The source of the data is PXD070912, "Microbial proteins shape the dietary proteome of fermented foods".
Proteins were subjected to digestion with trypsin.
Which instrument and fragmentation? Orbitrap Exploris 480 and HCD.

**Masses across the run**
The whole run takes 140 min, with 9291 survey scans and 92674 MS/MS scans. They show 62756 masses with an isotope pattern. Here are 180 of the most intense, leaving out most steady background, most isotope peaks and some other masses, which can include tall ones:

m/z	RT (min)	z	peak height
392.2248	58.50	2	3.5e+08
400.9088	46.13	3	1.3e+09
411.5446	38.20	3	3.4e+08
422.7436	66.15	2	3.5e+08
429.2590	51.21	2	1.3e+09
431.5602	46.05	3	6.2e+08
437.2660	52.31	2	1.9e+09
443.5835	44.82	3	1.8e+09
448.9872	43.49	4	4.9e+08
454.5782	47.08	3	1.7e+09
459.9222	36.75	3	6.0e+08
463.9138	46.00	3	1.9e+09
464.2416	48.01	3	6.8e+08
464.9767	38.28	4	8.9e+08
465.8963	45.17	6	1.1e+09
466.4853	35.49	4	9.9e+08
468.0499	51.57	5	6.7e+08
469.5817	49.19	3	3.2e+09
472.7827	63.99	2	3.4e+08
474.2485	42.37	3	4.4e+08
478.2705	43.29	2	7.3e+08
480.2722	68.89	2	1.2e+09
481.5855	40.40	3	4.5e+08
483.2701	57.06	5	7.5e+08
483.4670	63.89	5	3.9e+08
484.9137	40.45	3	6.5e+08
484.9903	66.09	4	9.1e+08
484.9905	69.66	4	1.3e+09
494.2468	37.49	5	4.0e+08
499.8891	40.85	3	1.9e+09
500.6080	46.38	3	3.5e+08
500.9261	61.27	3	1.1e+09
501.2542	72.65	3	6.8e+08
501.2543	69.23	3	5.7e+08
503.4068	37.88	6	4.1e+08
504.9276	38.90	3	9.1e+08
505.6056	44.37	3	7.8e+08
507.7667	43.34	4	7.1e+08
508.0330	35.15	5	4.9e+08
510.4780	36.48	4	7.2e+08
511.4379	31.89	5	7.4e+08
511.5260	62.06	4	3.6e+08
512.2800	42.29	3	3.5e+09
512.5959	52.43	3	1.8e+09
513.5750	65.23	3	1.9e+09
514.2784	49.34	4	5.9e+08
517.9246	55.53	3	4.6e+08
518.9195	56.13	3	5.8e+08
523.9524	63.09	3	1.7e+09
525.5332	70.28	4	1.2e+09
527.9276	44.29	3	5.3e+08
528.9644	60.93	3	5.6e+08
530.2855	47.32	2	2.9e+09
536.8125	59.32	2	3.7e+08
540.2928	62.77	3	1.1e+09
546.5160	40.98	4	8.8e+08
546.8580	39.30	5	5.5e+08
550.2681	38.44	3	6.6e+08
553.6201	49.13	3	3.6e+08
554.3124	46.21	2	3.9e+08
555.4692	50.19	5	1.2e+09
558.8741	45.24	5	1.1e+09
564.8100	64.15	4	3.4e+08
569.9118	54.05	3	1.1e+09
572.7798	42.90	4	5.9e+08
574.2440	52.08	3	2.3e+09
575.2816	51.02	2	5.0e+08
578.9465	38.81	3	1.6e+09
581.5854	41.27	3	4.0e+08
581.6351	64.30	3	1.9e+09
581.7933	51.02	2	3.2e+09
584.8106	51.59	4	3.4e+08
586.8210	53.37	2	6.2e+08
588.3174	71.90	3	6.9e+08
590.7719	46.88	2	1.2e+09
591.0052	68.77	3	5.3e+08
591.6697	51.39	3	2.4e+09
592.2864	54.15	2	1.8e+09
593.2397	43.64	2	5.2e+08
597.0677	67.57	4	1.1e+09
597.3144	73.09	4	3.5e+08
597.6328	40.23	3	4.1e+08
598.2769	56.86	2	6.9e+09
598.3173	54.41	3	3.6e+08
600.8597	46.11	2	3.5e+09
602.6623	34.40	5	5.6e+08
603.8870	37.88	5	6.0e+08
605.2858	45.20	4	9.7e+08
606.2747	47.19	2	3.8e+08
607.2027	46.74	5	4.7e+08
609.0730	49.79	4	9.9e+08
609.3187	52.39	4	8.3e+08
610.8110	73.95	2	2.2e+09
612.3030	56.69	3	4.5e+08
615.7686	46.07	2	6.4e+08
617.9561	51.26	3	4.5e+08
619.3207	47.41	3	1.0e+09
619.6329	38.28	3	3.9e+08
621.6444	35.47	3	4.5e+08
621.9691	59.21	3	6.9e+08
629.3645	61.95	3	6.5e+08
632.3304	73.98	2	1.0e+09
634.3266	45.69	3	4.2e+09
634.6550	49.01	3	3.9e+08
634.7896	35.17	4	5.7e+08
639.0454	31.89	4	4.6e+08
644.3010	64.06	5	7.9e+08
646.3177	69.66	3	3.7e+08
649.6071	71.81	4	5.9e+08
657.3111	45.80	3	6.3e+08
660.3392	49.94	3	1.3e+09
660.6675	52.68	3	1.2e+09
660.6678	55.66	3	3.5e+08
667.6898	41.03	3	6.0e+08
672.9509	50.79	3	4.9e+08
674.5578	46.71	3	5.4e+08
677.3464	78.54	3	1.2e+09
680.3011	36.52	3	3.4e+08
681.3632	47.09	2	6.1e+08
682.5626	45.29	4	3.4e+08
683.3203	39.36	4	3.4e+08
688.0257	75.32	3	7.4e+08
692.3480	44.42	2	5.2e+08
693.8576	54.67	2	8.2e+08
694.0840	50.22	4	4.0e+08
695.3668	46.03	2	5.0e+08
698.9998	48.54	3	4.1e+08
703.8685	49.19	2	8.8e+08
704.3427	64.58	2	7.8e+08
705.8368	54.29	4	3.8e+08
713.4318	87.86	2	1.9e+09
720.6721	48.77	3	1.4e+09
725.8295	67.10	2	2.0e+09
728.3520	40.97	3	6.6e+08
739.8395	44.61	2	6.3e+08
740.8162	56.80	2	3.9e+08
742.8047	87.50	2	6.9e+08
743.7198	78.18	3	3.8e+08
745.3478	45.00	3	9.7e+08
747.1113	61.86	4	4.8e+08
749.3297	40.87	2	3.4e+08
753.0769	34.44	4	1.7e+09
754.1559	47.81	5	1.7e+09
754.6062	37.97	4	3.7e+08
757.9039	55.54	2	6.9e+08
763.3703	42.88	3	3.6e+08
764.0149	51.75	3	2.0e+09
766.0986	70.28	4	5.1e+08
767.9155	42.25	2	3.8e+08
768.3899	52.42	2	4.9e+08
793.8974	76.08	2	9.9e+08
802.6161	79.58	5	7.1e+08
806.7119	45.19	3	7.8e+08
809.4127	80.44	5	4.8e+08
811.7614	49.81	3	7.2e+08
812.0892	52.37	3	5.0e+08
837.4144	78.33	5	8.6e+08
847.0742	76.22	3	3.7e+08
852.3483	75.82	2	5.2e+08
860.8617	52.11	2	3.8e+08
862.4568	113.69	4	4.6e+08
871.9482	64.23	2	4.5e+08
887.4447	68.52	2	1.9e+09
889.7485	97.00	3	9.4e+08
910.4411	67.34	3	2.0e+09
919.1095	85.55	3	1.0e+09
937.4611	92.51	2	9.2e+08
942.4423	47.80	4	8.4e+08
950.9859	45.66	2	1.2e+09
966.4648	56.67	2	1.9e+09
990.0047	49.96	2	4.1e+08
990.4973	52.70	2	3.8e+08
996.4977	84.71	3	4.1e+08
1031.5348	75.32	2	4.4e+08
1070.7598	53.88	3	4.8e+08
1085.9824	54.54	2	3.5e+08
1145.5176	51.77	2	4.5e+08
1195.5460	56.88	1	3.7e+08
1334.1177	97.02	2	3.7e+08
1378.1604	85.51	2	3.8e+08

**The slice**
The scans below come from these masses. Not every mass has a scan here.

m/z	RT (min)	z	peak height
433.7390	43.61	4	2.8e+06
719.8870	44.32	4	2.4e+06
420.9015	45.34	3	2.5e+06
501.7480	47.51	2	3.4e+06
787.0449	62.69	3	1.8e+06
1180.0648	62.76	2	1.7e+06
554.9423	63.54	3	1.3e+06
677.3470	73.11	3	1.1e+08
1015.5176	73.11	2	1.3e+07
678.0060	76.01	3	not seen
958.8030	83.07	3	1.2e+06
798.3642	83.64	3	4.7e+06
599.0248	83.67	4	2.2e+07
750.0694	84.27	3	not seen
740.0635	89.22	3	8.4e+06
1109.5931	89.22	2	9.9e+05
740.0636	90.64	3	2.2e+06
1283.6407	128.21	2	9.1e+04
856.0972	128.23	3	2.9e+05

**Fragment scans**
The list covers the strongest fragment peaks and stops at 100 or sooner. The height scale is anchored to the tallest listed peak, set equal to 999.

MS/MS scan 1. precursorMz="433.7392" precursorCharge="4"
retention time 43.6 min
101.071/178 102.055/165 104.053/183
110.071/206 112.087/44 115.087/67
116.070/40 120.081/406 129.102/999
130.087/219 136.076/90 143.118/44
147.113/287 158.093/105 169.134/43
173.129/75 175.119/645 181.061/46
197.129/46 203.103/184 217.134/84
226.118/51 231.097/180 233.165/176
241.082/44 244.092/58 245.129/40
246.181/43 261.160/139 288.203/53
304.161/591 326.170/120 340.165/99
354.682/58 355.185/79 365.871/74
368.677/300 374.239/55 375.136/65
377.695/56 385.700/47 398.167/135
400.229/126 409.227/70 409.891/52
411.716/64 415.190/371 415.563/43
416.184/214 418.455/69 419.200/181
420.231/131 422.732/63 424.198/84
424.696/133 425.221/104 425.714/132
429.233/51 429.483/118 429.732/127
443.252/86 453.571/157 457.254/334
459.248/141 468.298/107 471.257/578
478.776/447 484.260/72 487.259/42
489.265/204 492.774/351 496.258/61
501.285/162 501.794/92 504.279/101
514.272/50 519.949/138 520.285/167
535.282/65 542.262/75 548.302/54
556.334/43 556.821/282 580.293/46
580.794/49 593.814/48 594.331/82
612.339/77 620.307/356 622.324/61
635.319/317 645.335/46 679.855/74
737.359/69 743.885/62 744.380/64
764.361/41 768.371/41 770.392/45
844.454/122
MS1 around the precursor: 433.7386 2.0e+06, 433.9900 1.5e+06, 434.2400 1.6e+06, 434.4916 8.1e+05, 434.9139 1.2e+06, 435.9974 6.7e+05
Assigned peaks: 147.113 (y1) | 246.181 (y2) | 374.239 (y3) | 489.265 (y4) | 620.307 (y5) | 580.293 (y10(2+)) | 400.229 (b6(2+)) | 457.254 (b7(2+)) | 492.774 (b8(2+)) | 556.821 (b9(2+)) | 679.855 (b11(2+)) | 453.571 (b11(3+)) | 743.885 (b12(2+)) | 496.258 (b12(3+)) | 129.102 (y1-H2O) | 130.087 (y1-NH3) | 471.257 (y4-H2O) | 443.252 (b3-NH3) | 556.334 (b4-NH3) | 484.260 (b8-NH3(2+)) | 548.302 (b9-NH3(2+)) | 429.233 (parent-H2O(4+)) | 429.483 (parent-NH3(4+)) | 375.136 (int MDQ) | 101.071 (imm. Q) | 102.055 (imm. E) | 104.053 (imm. M) | 112.087 (imm. R-NH3) | 120.081 (imm. F) | 429.732 (parent-NH3(4+) iso1) | 580.794 (y10(2+) iso1) | 744.380 (b12(2+) iso1)
Candidate peptides:
#1 RFRLPENAKMDQVK (99%)

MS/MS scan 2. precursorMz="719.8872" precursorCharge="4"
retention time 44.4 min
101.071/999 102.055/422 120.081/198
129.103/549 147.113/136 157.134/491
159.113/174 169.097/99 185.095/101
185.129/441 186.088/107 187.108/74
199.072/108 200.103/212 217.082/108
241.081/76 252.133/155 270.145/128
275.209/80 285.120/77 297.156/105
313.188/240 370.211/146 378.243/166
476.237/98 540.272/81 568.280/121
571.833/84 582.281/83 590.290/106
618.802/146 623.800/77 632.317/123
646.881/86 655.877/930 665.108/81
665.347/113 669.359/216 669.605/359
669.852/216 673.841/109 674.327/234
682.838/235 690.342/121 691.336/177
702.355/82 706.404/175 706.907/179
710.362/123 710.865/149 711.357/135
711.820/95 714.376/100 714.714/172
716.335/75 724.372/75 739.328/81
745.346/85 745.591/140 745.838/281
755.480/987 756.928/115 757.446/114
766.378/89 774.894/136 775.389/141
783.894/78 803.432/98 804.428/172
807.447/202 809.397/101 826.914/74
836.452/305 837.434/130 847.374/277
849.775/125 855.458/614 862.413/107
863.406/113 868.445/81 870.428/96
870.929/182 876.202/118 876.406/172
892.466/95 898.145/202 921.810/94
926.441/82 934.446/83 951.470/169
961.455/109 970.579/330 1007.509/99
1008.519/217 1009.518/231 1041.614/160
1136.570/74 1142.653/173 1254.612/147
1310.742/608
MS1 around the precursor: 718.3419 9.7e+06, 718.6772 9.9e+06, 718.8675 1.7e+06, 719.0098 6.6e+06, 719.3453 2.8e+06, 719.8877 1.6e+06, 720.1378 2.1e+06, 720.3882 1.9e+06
Assigned peaks: 147.113 (y1) | 275.209 (y2) | 755.480 (y7) | 378.243 (y7(2+)) | 970.579 (y9) | 1041.614 (y10) | 1142.653 (y11) | 571.833 (y11(2+)) | 1310.742 (y13) | 655.877 (y13(2+)) | 706.404 (y14(2+)) | 756.928 (y15(2+)) | 807.447 (y16(2+)) | 836.452 (y25(3+)) | 855.458 (y26(3+)) | 898.145 (y27(3+)) | 921.810 (y28(3+)) | 185.129 (b2) | 313.188 (b3) | 370.211 (b4) | 632.317 (b13(2+)) | 682.838 (b14(2+)) | 783.894 (b16(2+)) | 129.103 (y1-H2O) | 646.881 (y13-H2O(2+)) | 673.841 (b14-H2O(2+)) | 674.327 (b14-NH3(2+)) | 724.372 (b15-H2O(2+)) | 774.894 (b16-H2O(2+)) | 775.389 (b16-NH3(2+)) | 1136.570 (b24-H2O(2+)) | 157.134 (a2) | 169.097 (int PA) | 186.088 (int QG) | 200.103 (int AQ) | 252.133 (int TPA-H2O) | 270.145 (int TPA) | 297.156 (int QPA) | 101.071 (imm. Q) | 102.055 (imm. E) | 706.907 (y14(2+) iso1)
Candidate peptides:
#1 LAQGPGERPSAAQTTTPATASQPAQALKK (99%)

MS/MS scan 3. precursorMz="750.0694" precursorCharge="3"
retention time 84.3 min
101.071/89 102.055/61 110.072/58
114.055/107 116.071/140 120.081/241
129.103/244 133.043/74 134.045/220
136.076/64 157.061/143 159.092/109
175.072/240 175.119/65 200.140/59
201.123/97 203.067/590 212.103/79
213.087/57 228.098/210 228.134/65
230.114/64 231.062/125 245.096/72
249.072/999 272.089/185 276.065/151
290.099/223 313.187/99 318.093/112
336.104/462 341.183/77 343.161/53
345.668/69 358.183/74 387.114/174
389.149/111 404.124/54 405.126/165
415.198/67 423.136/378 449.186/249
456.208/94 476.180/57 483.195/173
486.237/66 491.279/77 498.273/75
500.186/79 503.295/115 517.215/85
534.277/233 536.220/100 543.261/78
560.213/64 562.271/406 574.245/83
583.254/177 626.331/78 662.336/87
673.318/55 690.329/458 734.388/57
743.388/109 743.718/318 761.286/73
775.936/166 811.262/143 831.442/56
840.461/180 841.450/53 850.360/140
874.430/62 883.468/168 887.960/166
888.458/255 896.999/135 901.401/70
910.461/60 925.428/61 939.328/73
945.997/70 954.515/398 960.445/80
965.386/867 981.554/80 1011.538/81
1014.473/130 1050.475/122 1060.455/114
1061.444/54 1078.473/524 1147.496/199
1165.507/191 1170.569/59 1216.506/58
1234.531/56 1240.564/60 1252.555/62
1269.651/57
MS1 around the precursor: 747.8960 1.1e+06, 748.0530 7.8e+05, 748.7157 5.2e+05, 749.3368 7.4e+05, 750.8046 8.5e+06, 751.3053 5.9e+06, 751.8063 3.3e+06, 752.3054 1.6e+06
Assigned peaks: 883.468 (y8) | 1011.538 (y9) | 775.936 (y14(2+)) | 840.461 (y15(2+)) | 896.999 (y16(2+)) | 954.515 (y17(2+)) | 114.055 (b1) | 228.098 (b2) | 341.183 (b3) | 456.208 (b4) | 129.103 (y1-H2O) | 831.442 (y15-H2O(2+)) | 945.997 (y17-NH3(2+)) | 313.187 (a3) | 101.071 (imm. Q) | 102.055 (imm. E)
Candidate peptides:
#1 [+42.0106]-ANIDIEGILKQQPDDGRVPK (90%)
Likely also present: FGPM[+15.9949]IQC[+57.0215]DLSSDD (2+, m/z 750.80): 134.045 (y1) | 249.072 (y2) | 336.104 (y3) | 423.136 (y4) | 449.186 (b4) | 536.220 (y5) | 562.271 (b5) | 690.329 (b6) | 850.360 (b7) | 965.386 (b8) | 1078.473 (b9) | 1165.507 (b10)

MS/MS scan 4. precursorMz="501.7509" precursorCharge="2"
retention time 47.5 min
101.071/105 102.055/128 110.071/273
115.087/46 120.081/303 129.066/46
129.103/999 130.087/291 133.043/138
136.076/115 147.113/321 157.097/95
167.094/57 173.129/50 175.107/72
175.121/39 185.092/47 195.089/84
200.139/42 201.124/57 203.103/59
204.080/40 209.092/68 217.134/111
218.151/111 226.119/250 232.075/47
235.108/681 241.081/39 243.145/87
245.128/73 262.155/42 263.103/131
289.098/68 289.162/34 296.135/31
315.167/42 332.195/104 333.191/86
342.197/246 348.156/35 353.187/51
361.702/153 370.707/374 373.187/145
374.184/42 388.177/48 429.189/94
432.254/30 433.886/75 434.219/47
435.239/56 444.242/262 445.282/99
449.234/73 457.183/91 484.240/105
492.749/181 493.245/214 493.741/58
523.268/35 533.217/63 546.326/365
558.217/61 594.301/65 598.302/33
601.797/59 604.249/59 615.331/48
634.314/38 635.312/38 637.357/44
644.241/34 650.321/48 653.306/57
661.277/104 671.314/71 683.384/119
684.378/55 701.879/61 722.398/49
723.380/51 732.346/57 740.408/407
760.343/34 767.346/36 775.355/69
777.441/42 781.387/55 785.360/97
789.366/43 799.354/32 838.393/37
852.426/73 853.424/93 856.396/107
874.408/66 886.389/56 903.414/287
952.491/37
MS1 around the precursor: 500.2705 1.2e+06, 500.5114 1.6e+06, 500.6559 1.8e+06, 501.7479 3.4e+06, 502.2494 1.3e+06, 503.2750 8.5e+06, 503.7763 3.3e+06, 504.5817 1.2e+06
Assigned peaks: 147.113 (y1) | 218.151 (y2) | 332.195 (y3) | 445.282 (y4) | 546.326 (y5) | 683.384 (y6) | 342.197 (y6(2+)) | 740.408 (y7) | 370.707 (y7(2+)) | 444.242 (y8(2+)) | 263.103 (b2) | 457.183 (b4) | 671.314 (b6) | 785.360 (b7) | 856.396 (b8) | 129.103 (y1-H2O) | 130.087 (y1-NH3) | 200.139 (y2-H2O) | 201.124 (y2-NH3) | 315.167 (y3-NH3) | 333.191 (y6-H2O(2+)) | 722.398 (y7-H2O) | 723.380 (y7-NH3) | 361.702 (y7-H2O(2+)) | 435.239 (y8-H2O(2+)) | 653.306 (b6-H2O) | 767.346 (b7-H2O) | 838.393 (b8-H2O) | 235.108 (a2) | 429.189 (a4) | 492.749 (parent-H2O(2+)) | 493.245 (parent-NH3(2+)) | 167.094 (int GH-CO) | 195.089 (int GH) | 296.135 (int GHT) | 110.071 (imm. H) | 120.081 (imm. F)
Candidate peptides:
#1 DFGHTLNAK (99%)

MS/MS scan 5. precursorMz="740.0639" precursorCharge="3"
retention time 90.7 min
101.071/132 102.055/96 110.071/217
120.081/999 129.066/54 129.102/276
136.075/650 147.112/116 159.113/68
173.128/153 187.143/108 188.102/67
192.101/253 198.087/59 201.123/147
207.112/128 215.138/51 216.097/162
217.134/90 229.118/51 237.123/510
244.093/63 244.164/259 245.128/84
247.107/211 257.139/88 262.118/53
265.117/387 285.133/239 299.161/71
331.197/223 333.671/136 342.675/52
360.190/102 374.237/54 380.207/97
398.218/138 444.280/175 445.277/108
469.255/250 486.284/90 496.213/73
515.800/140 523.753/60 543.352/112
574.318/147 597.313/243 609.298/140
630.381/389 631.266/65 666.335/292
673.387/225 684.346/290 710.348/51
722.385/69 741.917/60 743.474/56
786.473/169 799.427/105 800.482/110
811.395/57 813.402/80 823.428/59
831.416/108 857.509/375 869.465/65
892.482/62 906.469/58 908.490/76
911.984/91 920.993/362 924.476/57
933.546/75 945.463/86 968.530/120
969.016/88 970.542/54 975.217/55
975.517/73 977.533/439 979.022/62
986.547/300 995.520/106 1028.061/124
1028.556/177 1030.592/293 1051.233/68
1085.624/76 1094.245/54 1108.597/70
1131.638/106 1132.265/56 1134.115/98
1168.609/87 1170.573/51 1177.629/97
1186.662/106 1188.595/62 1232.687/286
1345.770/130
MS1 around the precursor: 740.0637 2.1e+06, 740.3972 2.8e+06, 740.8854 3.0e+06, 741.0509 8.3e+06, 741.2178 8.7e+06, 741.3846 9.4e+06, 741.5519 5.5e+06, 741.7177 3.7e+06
Assigned peaks: 147.112 (y1) | 374.237 (y3) | 445.277 (y4) | 574.318 (y5) | 673.387 (y6) | 786.473 (y7) | 933.546 (y8) | 1030.592 (y9) | 515.800 (y9(2+)) | 1131.638 (y10) | 1232.687 (y11) | 1345.770 (y12) | 741.917 (y13(2+)) | 799.427 (y14(2+)) | 892.482 (y16(2+)) | 920.993 (y17(2+)) | 977.533 (y18(2+)) | 1028.061 (y19(2+)) | 265.117 (b2) | 1188.595 (b11) | 129.102 (y1-H2O) | 911.984 (y17-H2O(2+)) | 968.530 (y18-H2O(2+)) | 969.016 (y18-NH3(2+)) | 247.107 (b2-H2O) | 360.190 (b3-H2O) | 1170.573 (b11-H2O) | 237.123 (a2) | 187.143 (int TI-CO) | 201.123 (int VE-CO) | 215.138 (int TI) | 217.134 (int PF-CO) | 229.118 (int VE) | 245.128 (int PF) | 102.055 (imm. E) | 110.071 (imm. H) | 120.081 (imm. F) | 136.075 (imm. Y) | 1028.556 (y19(2+) iso1)
Candidate peptides:
#1 YTIGSVDHITTPFIVEANLK (99%)
Likely also present: HFLAQSFNTNEDIAEKLQSPDDERKQIVTVEGGLSVISPK (6+, m/z 740.88): 244.164 (y2) | 285.133 (b2) | 331.197 (y3) | 398.218 (b3) | 444.280 (y4) | 469.255 (b4) | 543.352 (y5) | 597.313 (b5) | 630.381 (y6) | 684.346 (b6) | 800.482 (y8) | 831.416 (b7) | 857.509 (y9) | 945.463 (b8) | 986.547 (y10) | 1085.624 (y11) | 1186.662 (y12)

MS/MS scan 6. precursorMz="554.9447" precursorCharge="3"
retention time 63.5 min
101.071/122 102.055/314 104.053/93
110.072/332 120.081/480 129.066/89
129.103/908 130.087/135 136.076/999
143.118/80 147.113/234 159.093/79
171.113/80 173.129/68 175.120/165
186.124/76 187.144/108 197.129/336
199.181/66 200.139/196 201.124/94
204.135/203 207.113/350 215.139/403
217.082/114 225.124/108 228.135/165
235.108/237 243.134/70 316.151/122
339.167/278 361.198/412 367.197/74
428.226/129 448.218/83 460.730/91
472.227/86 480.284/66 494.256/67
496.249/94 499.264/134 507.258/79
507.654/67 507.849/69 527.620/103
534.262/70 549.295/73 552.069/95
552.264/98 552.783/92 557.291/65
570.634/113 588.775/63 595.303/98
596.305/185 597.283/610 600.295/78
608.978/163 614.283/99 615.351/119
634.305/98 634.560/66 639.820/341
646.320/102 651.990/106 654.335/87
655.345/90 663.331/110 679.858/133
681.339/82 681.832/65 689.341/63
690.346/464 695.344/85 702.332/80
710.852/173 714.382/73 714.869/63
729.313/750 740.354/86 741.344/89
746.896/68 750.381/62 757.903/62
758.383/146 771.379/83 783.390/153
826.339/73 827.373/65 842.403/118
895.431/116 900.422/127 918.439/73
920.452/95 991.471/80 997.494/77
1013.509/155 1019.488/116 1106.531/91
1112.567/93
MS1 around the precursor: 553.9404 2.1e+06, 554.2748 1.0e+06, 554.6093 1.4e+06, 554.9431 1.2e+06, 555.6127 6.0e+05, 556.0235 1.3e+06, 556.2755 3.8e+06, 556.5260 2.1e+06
Assigned peaks: 147.113 (y1) | 204.135 (y2) | 367.197 (y3) | 480.284 (y4) | 595.303 (y5) | 758.383 (y6) | 895.431 (y7) | 448.218 (y7(2+)) | 1106.531 (y9) | 597.283 (y10(2+)) | 710.852 (y12(2+)) | 243.134 (b2) | 557.291 (b5) | 654.335 (b6) | 129.103 (y1-H2O) | 130.087 (y1-NH3) | 186.124 (y2-H2O) | 740.354 (y6-H2O) | 741.344 (y6-NH3) | 991.471 (y8-H2O) | 588.775 (y10-NH3(2+)) | 702.332 (y12-NH3(2+)) | 225.124 (b2-H2O) | 339.167 (b3-H2O) | 750.381 (b7-H2O) | 639.820 (b11-H2O(2+)) | 102.055 (a1) | 215.139 (a2) | 110.072 (imm. H) | 136.076 (imm. Y)
Candidate peptides:
#1 ELNLSPNHYDLYGK (99%)

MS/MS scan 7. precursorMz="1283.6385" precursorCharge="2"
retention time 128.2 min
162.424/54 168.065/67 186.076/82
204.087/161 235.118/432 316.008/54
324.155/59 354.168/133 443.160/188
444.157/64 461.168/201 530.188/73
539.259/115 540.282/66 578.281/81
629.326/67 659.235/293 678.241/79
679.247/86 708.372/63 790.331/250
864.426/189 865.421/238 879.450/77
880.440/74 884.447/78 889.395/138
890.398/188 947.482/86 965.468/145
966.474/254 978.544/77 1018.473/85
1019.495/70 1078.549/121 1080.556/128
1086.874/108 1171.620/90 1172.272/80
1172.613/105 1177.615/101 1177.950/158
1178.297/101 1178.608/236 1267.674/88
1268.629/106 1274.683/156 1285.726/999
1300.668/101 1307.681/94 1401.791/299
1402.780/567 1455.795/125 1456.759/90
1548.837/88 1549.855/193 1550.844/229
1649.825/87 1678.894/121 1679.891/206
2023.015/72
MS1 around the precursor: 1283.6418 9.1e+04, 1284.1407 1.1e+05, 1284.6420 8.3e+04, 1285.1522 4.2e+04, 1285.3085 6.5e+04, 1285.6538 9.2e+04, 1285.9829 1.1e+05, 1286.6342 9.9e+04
Assigned peaks: 539.259 (y4) | 864.426 (y7) | 965.468 (y8) | 1078.549 (y9) | 1401.791 (y12) | 1548.837 (y13) | 461.168 (b4) | 790.331 (b7) | 889.395 (b8) | 1080.556 (y19-NH3(2+)) | 443.160 (b4-H2O) | 530.188 (b5-H2O) | 659.235 (b6-H2O)
Candidate peptides:
#1 [+42.0106]-MESASELVEFPLLLTPIDSNYR (90%)

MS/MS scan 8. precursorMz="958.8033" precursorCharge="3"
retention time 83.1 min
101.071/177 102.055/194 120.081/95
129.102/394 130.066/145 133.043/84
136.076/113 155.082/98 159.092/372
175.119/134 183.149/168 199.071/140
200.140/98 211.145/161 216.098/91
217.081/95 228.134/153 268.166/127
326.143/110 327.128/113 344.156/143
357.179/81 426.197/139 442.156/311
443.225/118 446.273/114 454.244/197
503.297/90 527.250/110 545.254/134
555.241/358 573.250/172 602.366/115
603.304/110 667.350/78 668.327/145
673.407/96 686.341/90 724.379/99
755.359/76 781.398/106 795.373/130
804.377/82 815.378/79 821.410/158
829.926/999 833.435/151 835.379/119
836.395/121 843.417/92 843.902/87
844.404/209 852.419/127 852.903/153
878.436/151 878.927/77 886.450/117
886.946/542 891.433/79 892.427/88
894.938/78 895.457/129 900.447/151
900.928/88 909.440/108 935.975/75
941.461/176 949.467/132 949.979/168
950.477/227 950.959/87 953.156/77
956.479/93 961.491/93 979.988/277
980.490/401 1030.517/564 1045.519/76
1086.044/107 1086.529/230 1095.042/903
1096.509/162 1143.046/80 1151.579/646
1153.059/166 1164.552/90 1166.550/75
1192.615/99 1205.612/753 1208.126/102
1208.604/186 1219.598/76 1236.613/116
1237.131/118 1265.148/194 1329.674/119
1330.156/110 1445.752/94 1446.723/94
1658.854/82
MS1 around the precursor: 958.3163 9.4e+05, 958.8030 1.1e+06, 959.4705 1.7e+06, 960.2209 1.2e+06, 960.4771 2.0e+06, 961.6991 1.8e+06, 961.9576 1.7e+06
Assigned peaks: 175.119 (y1) | 446.273 (y4) | 602.366 (y6) | 673.407 (y7) | 833.435 (y8) | 961.491 (y9) | 1205.612 (y11) | 603.304 (y11(2+)) | 667.350 (y12(2+)) | 724.379 (y13(2+)) | 781.398 (y14(2+)) | 1658.854 (y15) | 829.926 (y15(2+)) | 886.946 (y16(2+)) | 979.988 (y17(2+)) | 1030.517 (y18(2+)) | 1095.042 (y19(2+)) | 1151.579 (y20(2+)) | 1208.126 (y21(2+)) | 1236.613 (y22(2+)) | 1265.148 (y23(2+)) | 1329.674 (y24(2+)) | 217.081 (b2) | 573.250 (b6) | 686.341 (b7) | 815.378 (b8) | 835.379 (b15(2+)) | 821.410 (y15-NH3(2+)) | 878.436 (y16-NH3(2+)) | 1086.044 (y19-H2O(2+)) | 1086.529 (y19-NH3(2+)) | 1143.046 (y20-NH3(2+)) | 199.071 (b2-H2O) | 442.156 (b5-H2O) | 555.241 (b6-H2O) | 668.327 (b7-H2O) | 102.055 (a1) | 545.254 (a6) | 228.134 (int GGL) | 357.179 (int EGGL) | 454.244 (int PNNK) | 101.071 (imm. Q) | 120.081 (imm. F) | 133.043 (imm. C(cam)) | 159.092 (imm. W) | 980.490 (y17(2+) iso1)
Candidate peptides:
#1 ESEGGLIETWNPNNKPFQC[+57.0215]AGVALSR (99%)

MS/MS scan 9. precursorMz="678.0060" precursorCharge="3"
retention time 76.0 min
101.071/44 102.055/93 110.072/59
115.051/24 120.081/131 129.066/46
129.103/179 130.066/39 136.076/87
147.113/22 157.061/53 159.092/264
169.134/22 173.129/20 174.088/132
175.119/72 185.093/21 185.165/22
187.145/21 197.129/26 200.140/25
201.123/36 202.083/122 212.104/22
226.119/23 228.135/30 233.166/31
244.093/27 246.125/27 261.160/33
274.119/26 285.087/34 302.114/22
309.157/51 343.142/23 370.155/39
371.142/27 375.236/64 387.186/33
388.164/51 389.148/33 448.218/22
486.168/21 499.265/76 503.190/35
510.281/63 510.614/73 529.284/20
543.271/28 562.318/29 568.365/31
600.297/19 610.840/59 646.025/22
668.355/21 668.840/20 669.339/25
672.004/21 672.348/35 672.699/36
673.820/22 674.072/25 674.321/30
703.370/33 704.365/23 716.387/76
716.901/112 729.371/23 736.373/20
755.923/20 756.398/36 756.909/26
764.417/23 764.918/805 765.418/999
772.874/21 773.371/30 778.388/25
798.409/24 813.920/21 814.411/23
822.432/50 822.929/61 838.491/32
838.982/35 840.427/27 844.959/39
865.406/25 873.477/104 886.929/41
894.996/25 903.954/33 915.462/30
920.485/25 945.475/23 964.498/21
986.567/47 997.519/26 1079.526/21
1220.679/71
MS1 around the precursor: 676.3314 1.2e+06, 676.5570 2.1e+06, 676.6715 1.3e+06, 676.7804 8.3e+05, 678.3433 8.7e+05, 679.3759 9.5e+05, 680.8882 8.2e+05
Assigned peaks: 175.119 (y1) | 375.236 (y3) | 703.370 (y6) | 873.477 (y8) | 986.567 (y9) | 562.318 (y10(2+)) | 1220.679 (y11) | 610.840 (y11(2+)) | 716.387 (y13(2+)) | 764.918 (y14(2+)) | 822.432 (y15(2+)) | 915.462 (y16(2+)) | 202.083 (b2) | 388.164 (b3) | 503.190 (b4) | 756.398 (y14-NH3(2+)) | 813.920 (y15-NH3(2+)) | 370.155 (b3-H2O) | 371.142 (b3-NH3) | 486.168 (b4-NH3) | 174.088 (a2) | 672.004 (parent-NH3(3+)) | 309.157 (int PPN) | 389.148 (int SWD) | 543.271 (int PPNPH) | 110.072 (imm. H) | 159.092 (imm. W) | 765.418 (y14(2+) iso1) | 822.929 (y15(2+) iso1)
Candidate peptides:
#1 NSWDPPNPHIGINVN[+0.9840]SIR picked at isotope +1 (90%)

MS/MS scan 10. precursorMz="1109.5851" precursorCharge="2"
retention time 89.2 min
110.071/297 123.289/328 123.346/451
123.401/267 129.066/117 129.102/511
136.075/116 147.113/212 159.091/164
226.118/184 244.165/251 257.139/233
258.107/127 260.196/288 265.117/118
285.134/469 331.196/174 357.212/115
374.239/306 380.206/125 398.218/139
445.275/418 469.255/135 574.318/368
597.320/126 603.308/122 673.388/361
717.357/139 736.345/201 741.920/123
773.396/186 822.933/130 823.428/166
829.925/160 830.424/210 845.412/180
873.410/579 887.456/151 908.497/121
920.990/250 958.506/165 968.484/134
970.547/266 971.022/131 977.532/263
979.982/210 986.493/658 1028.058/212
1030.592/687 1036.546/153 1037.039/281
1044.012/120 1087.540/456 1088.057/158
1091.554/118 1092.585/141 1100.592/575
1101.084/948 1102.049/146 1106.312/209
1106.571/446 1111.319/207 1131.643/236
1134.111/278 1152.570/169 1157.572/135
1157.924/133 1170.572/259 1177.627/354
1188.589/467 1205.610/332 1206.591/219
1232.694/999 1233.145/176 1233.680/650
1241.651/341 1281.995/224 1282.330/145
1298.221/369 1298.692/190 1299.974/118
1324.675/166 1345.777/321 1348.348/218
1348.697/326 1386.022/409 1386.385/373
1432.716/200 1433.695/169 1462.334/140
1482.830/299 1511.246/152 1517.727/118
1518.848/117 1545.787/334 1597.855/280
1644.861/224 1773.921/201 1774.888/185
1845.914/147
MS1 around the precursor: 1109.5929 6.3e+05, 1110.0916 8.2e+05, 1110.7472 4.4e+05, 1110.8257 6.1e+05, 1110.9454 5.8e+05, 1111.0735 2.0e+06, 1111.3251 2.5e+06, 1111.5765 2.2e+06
Same neutral mass as scan 5, at another charge. The peaks in common include that scan's y9, y10, y11, y12, y13(2+), y17(2+), y18(2+) and y19(2+).
Assigned peaks: 147.113 (y1) | 260.196 (y2) | 374.239 (y3) | 445.275 (y4) | 574.318 (y5) | 673.388 (y6) | 1030.592 (y9) | 1131.643 (y10) | 1232.694 (y11) | 1345.777 (y12) | 1482.830 (y13) | 741.920 (y13(2+)) | 1597.855 (y14) | 920.990 (y17(2+)) | 977.532 (y18(2+)) | 1028.058 (y19(2+)) | 265.117 (b2) | 736.345 (b7) | 873.410 (b8) | 986.493 (b9) | 1087.540 (b10) | 1188.589 (b11) | 1432.716 (b13) | 1545.787 (b14) | 773.396 (b14(2+)) | 1644.861 (b15) | 822.933 (b15(2+)) | 1773.921 (b16) | 887.456 (b16(2+)) | 979.982 (b18(2+)) | 1036.546 (b19(2+)) | 129.102 (y1-H2O) | 357.212 (y3-NH3) | 603.308 (b6-H2O) | 968.484 (b9-H2O) | 1170.572 (b11-H2O) | 845.412 (a8) | 1100.592 (parent-H2O(2+)) | 1101.084 (parent-NH3(2+)) | 110.071 (imm. H) | 136.075 (imm. Y) | 823.428 (b15(2+) iso1) | 1037.039 (b19(2+) iso1)
Candidate peptides:
#1 YTIGSVDHITTPFIVEANLK (99%)

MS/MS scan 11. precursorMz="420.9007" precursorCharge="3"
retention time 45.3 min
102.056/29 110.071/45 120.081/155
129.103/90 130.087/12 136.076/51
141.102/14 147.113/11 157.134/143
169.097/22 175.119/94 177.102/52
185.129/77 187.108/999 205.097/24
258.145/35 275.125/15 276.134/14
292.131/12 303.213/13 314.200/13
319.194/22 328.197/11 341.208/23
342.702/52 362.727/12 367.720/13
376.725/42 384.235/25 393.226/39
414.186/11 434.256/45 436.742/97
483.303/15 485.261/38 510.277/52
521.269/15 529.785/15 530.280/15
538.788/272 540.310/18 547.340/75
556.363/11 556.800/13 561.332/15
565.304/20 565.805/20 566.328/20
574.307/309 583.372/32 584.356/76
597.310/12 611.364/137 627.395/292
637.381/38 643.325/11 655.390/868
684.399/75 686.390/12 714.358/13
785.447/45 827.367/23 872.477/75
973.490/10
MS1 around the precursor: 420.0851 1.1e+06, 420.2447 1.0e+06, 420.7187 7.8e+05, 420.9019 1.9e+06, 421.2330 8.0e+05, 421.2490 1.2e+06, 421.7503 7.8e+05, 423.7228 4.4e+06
Assigned peaks: 175.119 (y1) | 303.213 (y2) | 434.256 (y3) | 547.340 (y4) | 684.399 (y5) | 342.702 (y5(2+)) | 785.447 (y6) | 393.226 (y6(2+)) | 872.477 (y7) | 436.742 (y7(2+)) | 510.277 (y8(2+)) | 538.788 (y9(2+)) | 574.307 (y10(2+)) | 185.129 (b2) | 714.358 (b7) | 529.785 (y9-H2O(2+)) | 530.280 (y9-NH3(2+)) | 565.304 (y10-H2O(2+)) | 157.134 (a2) | 276.134 (int AGF) | 292.131 (int GFS) | 110.071 (imm. H) | 120.081 (imm. F) | 565.805 (y10-H2O(2+) iso1)
Candidate peptides:
#1 IAGFSTHLMKR (99%)

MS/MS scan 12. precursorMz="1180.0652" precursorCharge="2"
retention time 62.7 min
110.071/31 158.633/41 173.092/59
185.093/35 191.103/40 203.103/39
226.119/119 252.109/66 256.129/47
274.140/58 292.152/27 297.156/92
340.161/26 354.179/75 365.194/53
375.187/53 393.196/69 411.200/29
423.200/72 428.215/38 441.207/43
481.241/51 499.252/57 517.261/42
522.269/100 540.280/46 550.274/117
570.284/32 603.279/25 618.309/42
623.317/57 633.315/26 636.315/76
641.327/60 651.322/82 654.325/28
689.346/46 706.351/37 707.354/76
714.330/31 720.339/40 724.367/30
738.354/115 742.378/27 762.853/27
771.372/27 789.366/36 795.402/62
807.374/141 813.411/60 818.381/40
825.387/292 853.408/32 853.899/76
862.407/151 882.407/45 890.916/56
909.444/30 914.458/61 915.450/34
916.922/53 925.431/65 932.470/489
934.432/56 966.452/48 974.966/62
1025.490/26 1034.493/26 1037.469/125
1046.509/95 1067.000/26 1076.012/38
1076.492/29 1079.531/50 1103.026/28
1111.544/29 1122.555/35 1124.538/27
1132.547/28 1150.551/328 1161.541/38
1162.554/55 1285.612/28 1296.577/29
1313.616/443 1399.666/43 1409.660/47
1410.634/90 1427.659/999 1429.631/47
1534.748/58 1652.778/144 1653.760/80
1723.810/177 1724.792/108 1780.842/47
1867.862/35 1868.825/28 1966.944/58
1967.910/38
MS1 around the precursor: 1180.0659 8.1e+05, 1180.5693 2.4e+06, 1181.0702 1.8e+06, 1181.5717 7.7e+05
Assigned peaks: 191.103 (y2) | 292.152 (y3) | 393.196 (y4) | 636.315 (y7) | 707.354 (y8) | 932.470 (y10) | 1046.509 (y11) | 1534.748 (y15) | 252.109 (b2) | 365.194 (b3) | 550.274 (b5) | 651.322 (b6) | 738.354 (b7) | 825.387 (b8) | 1037.469 (b10) | 1150.551 (b11) | 1313.616 (b12) | 1427.659 (b13) | 714.330 (b13(2+)) | 762.853 (b14(2+)) | 1652.778 (b15) | 1723.810 (b16) | 862.407 (b16(2+)) | 1780.842 (b17) | 890.916 (b17(2+)) | 1867.862 (b18) | 934.432 (b18(2+)) | 1966.944 (b19) | 1034.493 (b20(2+)) | 173.092 (y2-H2O) | 274.140 (y3-H2O) | 375.187 (y4-H2O) | 618.309 (y7-H2O) | 689.346 (y8-H2O) | 818.381 (y9-NH3) | 914.458 (y10-H2O) | 915.450 (y10-NH3) | 633.315 (b6-H2O) | 720.339 (b7-H2O) | 807.374 (b8-H2O) | 1132.547 (b11-H2O) | 1296.577 (b12-NH3) | 1409.660 (b13-H2O) | 1410.634 (b13-NH3) | 853.408 (b16-H2O(2+)) | 853.899 (b16-NH3(2+)) | 882.407 (b17-NH3(2+)) | 925.431 (b18-H2O(2+)) | 974.966 (b19-H2O(2+)) | 1025.490 (b20-H2O(2+)) | 1076.012 (b21-H2O(2+)) | 1076.492 (b21-NH3(2+)) | 1122.555 (a11) | 1285.612 (a12) | 1399.666 (a13) | 185.093 (int SP) | 203.103 (int TT) | 226.119 (int PQ) | 297.156 (int PQA) | 340.161 (int NPQ) | 354.179 (int PQAG) | 411.200 (int NPQA) | 441.207 (int PQAGS) | 540.280 (int PQAGSV) | 603.279 (int PDIYN) | 110.071 (imm. H)
Candidate peptides:
#1 HNIGQTSSPDIYNPQAGSVTTAT (99%)

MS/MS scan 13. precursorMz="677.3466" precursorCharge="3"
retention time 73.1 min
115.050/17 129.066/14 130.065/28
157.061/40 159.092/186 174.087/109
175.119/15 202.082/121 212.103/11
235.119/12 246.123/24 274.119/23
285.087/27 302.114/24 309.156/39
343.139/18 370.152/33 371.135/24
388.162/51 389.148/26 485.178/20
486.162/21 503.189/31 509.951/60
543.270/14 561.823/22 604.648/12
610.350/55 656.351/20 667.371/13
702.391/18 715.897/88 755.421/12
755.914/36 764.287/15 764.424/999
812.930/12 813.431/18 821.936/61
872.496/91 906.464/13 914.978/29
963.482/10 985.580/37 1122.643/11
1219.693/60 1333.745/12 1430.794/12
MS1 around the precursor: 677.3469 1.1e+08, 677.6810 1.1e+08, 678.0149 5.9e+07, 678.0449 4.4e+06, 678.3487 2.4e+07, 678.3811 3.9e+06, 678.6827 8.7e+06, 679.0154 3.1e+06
Assigned peaks: 175.119 (y1) | 702.391 (y6) | 872.496 (y8) | 985.580 (y9) | 1122.643 (y10) | 561.823 (y10(2+)) | 1219.693 (y11) | 610.350 (y11(2+)) | 1333.745 (y12) | 667.371 (y12(2+)) | 1430.794 (y13) | 715.897 (y13(2+)) | 764.424 (y14(2+)) | 821.936 (y15(2+)) | 914.978 (y16(2+)) | 202.082 (b2) | 388.162 (b3) | 503.189 (b4) | 755.421 (y14-H2O(2+)) | 755.914 (y14-NH3(2+)) | 812.930 (y15-H2O(2+)) | 813.431 (y15-NH3(2+)) | 906.464 (y16-NH3(2+)) | 370.152 (b3-H2O) | 371.135 (b3-NH3) | 485.178 (b4-H2O) | 486.162 (b4-NH3) | 174.087 (a2) | 212.103 (int PN) | 235.119 (int PH) | 246.123 (int SW-CO) | 274.119 (int SW) | 302.114 (int WD) | 309.156 (int PPN) | 389.148 (int SWD) | 543.270 (int PPNPH) | 656.351 (int PPNPHI) | 159.092 (imm. W)
Candidate peptides:
#1 NSWDPPNPHIGINVNSIR (99%)

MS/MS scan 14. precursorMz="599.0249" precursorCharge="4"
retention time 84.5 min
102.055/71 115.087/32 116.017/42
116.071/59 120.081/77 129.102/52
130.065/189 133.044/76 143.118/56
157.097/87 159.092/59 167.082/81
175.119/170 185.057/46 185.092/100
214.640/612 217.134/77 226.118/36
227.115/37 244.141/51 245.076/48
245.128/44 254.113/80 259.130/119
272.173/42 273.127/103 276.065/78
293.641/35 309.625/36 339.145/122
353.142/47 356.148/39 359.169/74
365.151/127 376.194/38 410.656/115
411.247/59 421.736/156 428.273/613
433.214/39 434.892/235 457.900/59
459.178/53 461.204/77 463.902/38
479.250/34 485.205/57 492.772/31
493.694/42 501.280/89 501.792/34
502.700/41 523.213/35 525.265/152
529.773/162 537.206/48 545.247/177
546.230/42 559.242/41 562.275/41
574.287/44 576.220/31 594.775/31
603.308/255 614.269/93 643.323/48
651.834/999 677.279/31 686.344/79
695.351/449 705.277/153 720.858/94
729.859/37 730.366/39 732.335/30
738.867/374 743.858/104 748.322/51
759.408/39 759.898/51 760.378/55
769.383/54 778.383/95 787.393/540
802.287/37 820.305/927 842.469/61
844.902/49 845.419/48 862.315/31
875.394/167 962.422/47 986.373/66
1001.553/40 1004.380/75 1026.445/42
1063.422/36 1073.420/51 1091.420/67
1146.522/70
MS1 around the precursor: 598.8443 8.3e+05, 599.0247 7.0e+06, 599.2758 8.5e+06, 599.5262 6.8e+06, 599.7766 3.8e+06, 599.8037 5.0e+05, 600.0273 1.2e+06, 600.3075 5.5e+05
Assigned peaks: 175.119 (y1) | 428.273 (y3) | 214.640 (y3(2+)) | 842.469 (y6) | 421.736 (y6(2+)) | 479.250 (y7(2+)) | 529.773 (y8(2+)) | 603.308 (y9(2+)) | 651.834 (y10(2+)) | 434.892 (y10(3+)) | 695.351 (y11(2+)) | 463.902 (y11(3+)) | 738.867 (y12(2+)) | 787.393 (y13(2+)) | 525.265 (y13(3+)) | 844.902 (y14(2+)) | 244.141 (b2) | 359.169 (b3) | 545.247 (b4) | 273.127 (b4(2+)) | 705.277 (b5) | 353.142 (b5(2+)) | 820.305 (b6) | 410.656 (b6(2+)) | 502.700 (b8(2+)) | 1091.420 (b9) | 411.247 (y3-NH3) | 643.323 (y10-NH3(2+)) | 686.344 (y11-H2O(2+)) | 729.859 (y12-H2O(2+)) | 778.383 (y13-H2O(2+)) | 227.115 (b2-NH3) | 802.287 (b6-H2O) | 986.373 (b8-H2O) | 493.694 (b8-H2O(2+)) | 1073.420 (b9-H2O) | 537.206 (b9-H2O(2+)) | 677.279 (a5) | 1063.422 (a9) | 157.097 (int PS-CO) | 167.082 (int PS-H2O) | 185.092 (int PS) | 217.134 (int PF-CO) | 245.128 (int PF) | 276.065 (int C[+57.0215]D) | 461.204 (int PFTD) | 574.287 (int PFTDL) | 120.081 (imm. F) | 133.044 (imm. C(cam)) | 159.092 (imm. W) | 730.366 (y12-H2O(2+) iso1)
Candidate peptides:
#1 SRDWC[+57.0215]DPSSPFTDLWDPRR (99%)

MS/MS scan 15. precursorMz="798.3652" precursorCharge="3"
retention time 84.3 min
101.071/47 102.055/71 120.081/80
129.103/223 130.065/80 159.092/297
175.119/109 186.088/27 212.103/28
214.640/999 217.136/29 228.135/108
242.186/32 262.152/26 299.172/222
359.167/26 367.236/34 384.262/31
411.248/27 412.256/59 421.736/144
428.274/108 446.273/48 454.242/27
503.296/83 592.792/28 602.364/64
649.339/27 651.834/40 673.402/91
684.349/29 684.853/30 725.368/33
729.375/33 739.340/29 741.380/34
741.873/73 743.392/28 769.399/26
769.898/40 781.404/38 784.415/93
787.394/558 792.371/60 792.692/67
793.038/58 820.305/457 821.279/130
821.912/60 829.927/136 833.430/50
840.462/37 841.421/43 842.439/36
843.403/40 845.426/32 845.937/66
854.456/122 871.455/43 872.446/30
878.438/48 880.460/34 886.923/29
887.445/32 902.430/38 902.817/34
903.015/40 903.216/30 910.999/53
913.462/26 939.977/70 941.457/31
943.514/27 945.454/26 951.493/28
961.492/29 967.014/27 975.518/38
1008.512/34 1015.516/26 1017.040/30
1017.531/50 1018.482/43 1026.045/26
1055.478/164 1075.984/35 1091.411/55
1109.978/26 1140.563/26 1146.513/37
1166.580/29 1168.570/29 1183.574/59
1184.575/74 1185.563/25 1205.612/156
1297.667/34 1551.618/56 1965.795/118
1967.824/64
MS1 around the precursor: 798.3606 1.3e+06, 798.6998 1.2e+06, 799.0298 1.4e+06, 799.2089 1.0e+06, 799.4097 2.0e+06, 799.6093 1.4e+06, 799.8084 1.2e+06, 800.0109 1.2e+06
Same neutral mass as scan 14, at another charge and at about the same time. Recurring here: that scan's b6, b9, y1, y3, y3(2+), y6(2+), y10(2+) and y13(2+).
Assigned peaks: 175.119 (y1) | 428.274 (y3) | 214.640 (y3(2+)) | 729.375 (y5) | 421.736 (y6(2+)) | 1205.612 (y9) | 651.834 (y10(2+)) | 787.394 (y13(2+)) | 359.167 (b3) | 820.305 (b6) | 1091.411 (b9) | 1551.618 (b13) | 1965.795 (b16) | 1109.978 (b18(2+)) | 411.248 (y3-NH3) | 792.692 (parent-NH3(3+)) | 120.081 (imm. F) | 159.092 (imm. W)
Candidate peptides:
#1 SRDWC[+57.0215]DPSSPFTDLWDPRR (90%)

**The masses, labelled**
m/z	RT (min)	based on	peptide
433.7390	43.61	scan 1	RFRLPENAKMDQVK
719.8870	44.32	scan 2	LAQGPGERPSAAQTTTPATASQPAQALKK
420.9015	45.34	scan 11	IAGFSTHLMKR
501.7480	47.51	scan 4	DFGHTLNAK
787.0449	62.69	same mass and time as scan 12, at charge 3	HNIGQTSSPDIYNPQAGSVTTAT
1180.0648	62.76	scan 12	HNIGQTSSPDIYNPQAGSVTTAT
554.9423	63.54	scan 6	ELNLSPNHYDLYGK
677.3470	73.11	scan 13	NSWDPPNPHIGINVNSIR
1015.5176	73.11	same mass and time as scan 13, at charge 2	NSWDPPNPHIGINVNSIR
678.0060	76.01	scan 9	NSWDPPNPHIGINVN[+0.9840]SIR picked at isotope +1
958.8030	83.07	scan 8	ESEGGLIETWNPNNKPFQC[+57.0215]AGVALSR
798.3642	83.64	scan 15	SRDWC[+57.0215]DPSSPFTDLWDPRR
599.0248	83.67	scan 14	SRDWC[+57.0215]DPSSPFTDLWDPRR
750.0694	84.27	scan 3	[+42.0106]-ANIDIEGILKQQPDDGRVPK
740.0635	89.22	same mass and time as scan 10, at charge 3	YTIGSVDHITTPFIVEANLK
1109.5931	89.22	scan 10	YTIGSVDHITTPFIVEANLK
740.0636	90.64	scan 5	YTIGSVDHITTPFIVEANLK
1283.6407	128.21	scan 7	[+42.0106]-MESASELVEFPLLLTPIDSNYR
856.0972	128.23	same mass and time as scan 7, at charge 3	[+42.0106]-MESASELVEFPLLLTPIDSNYR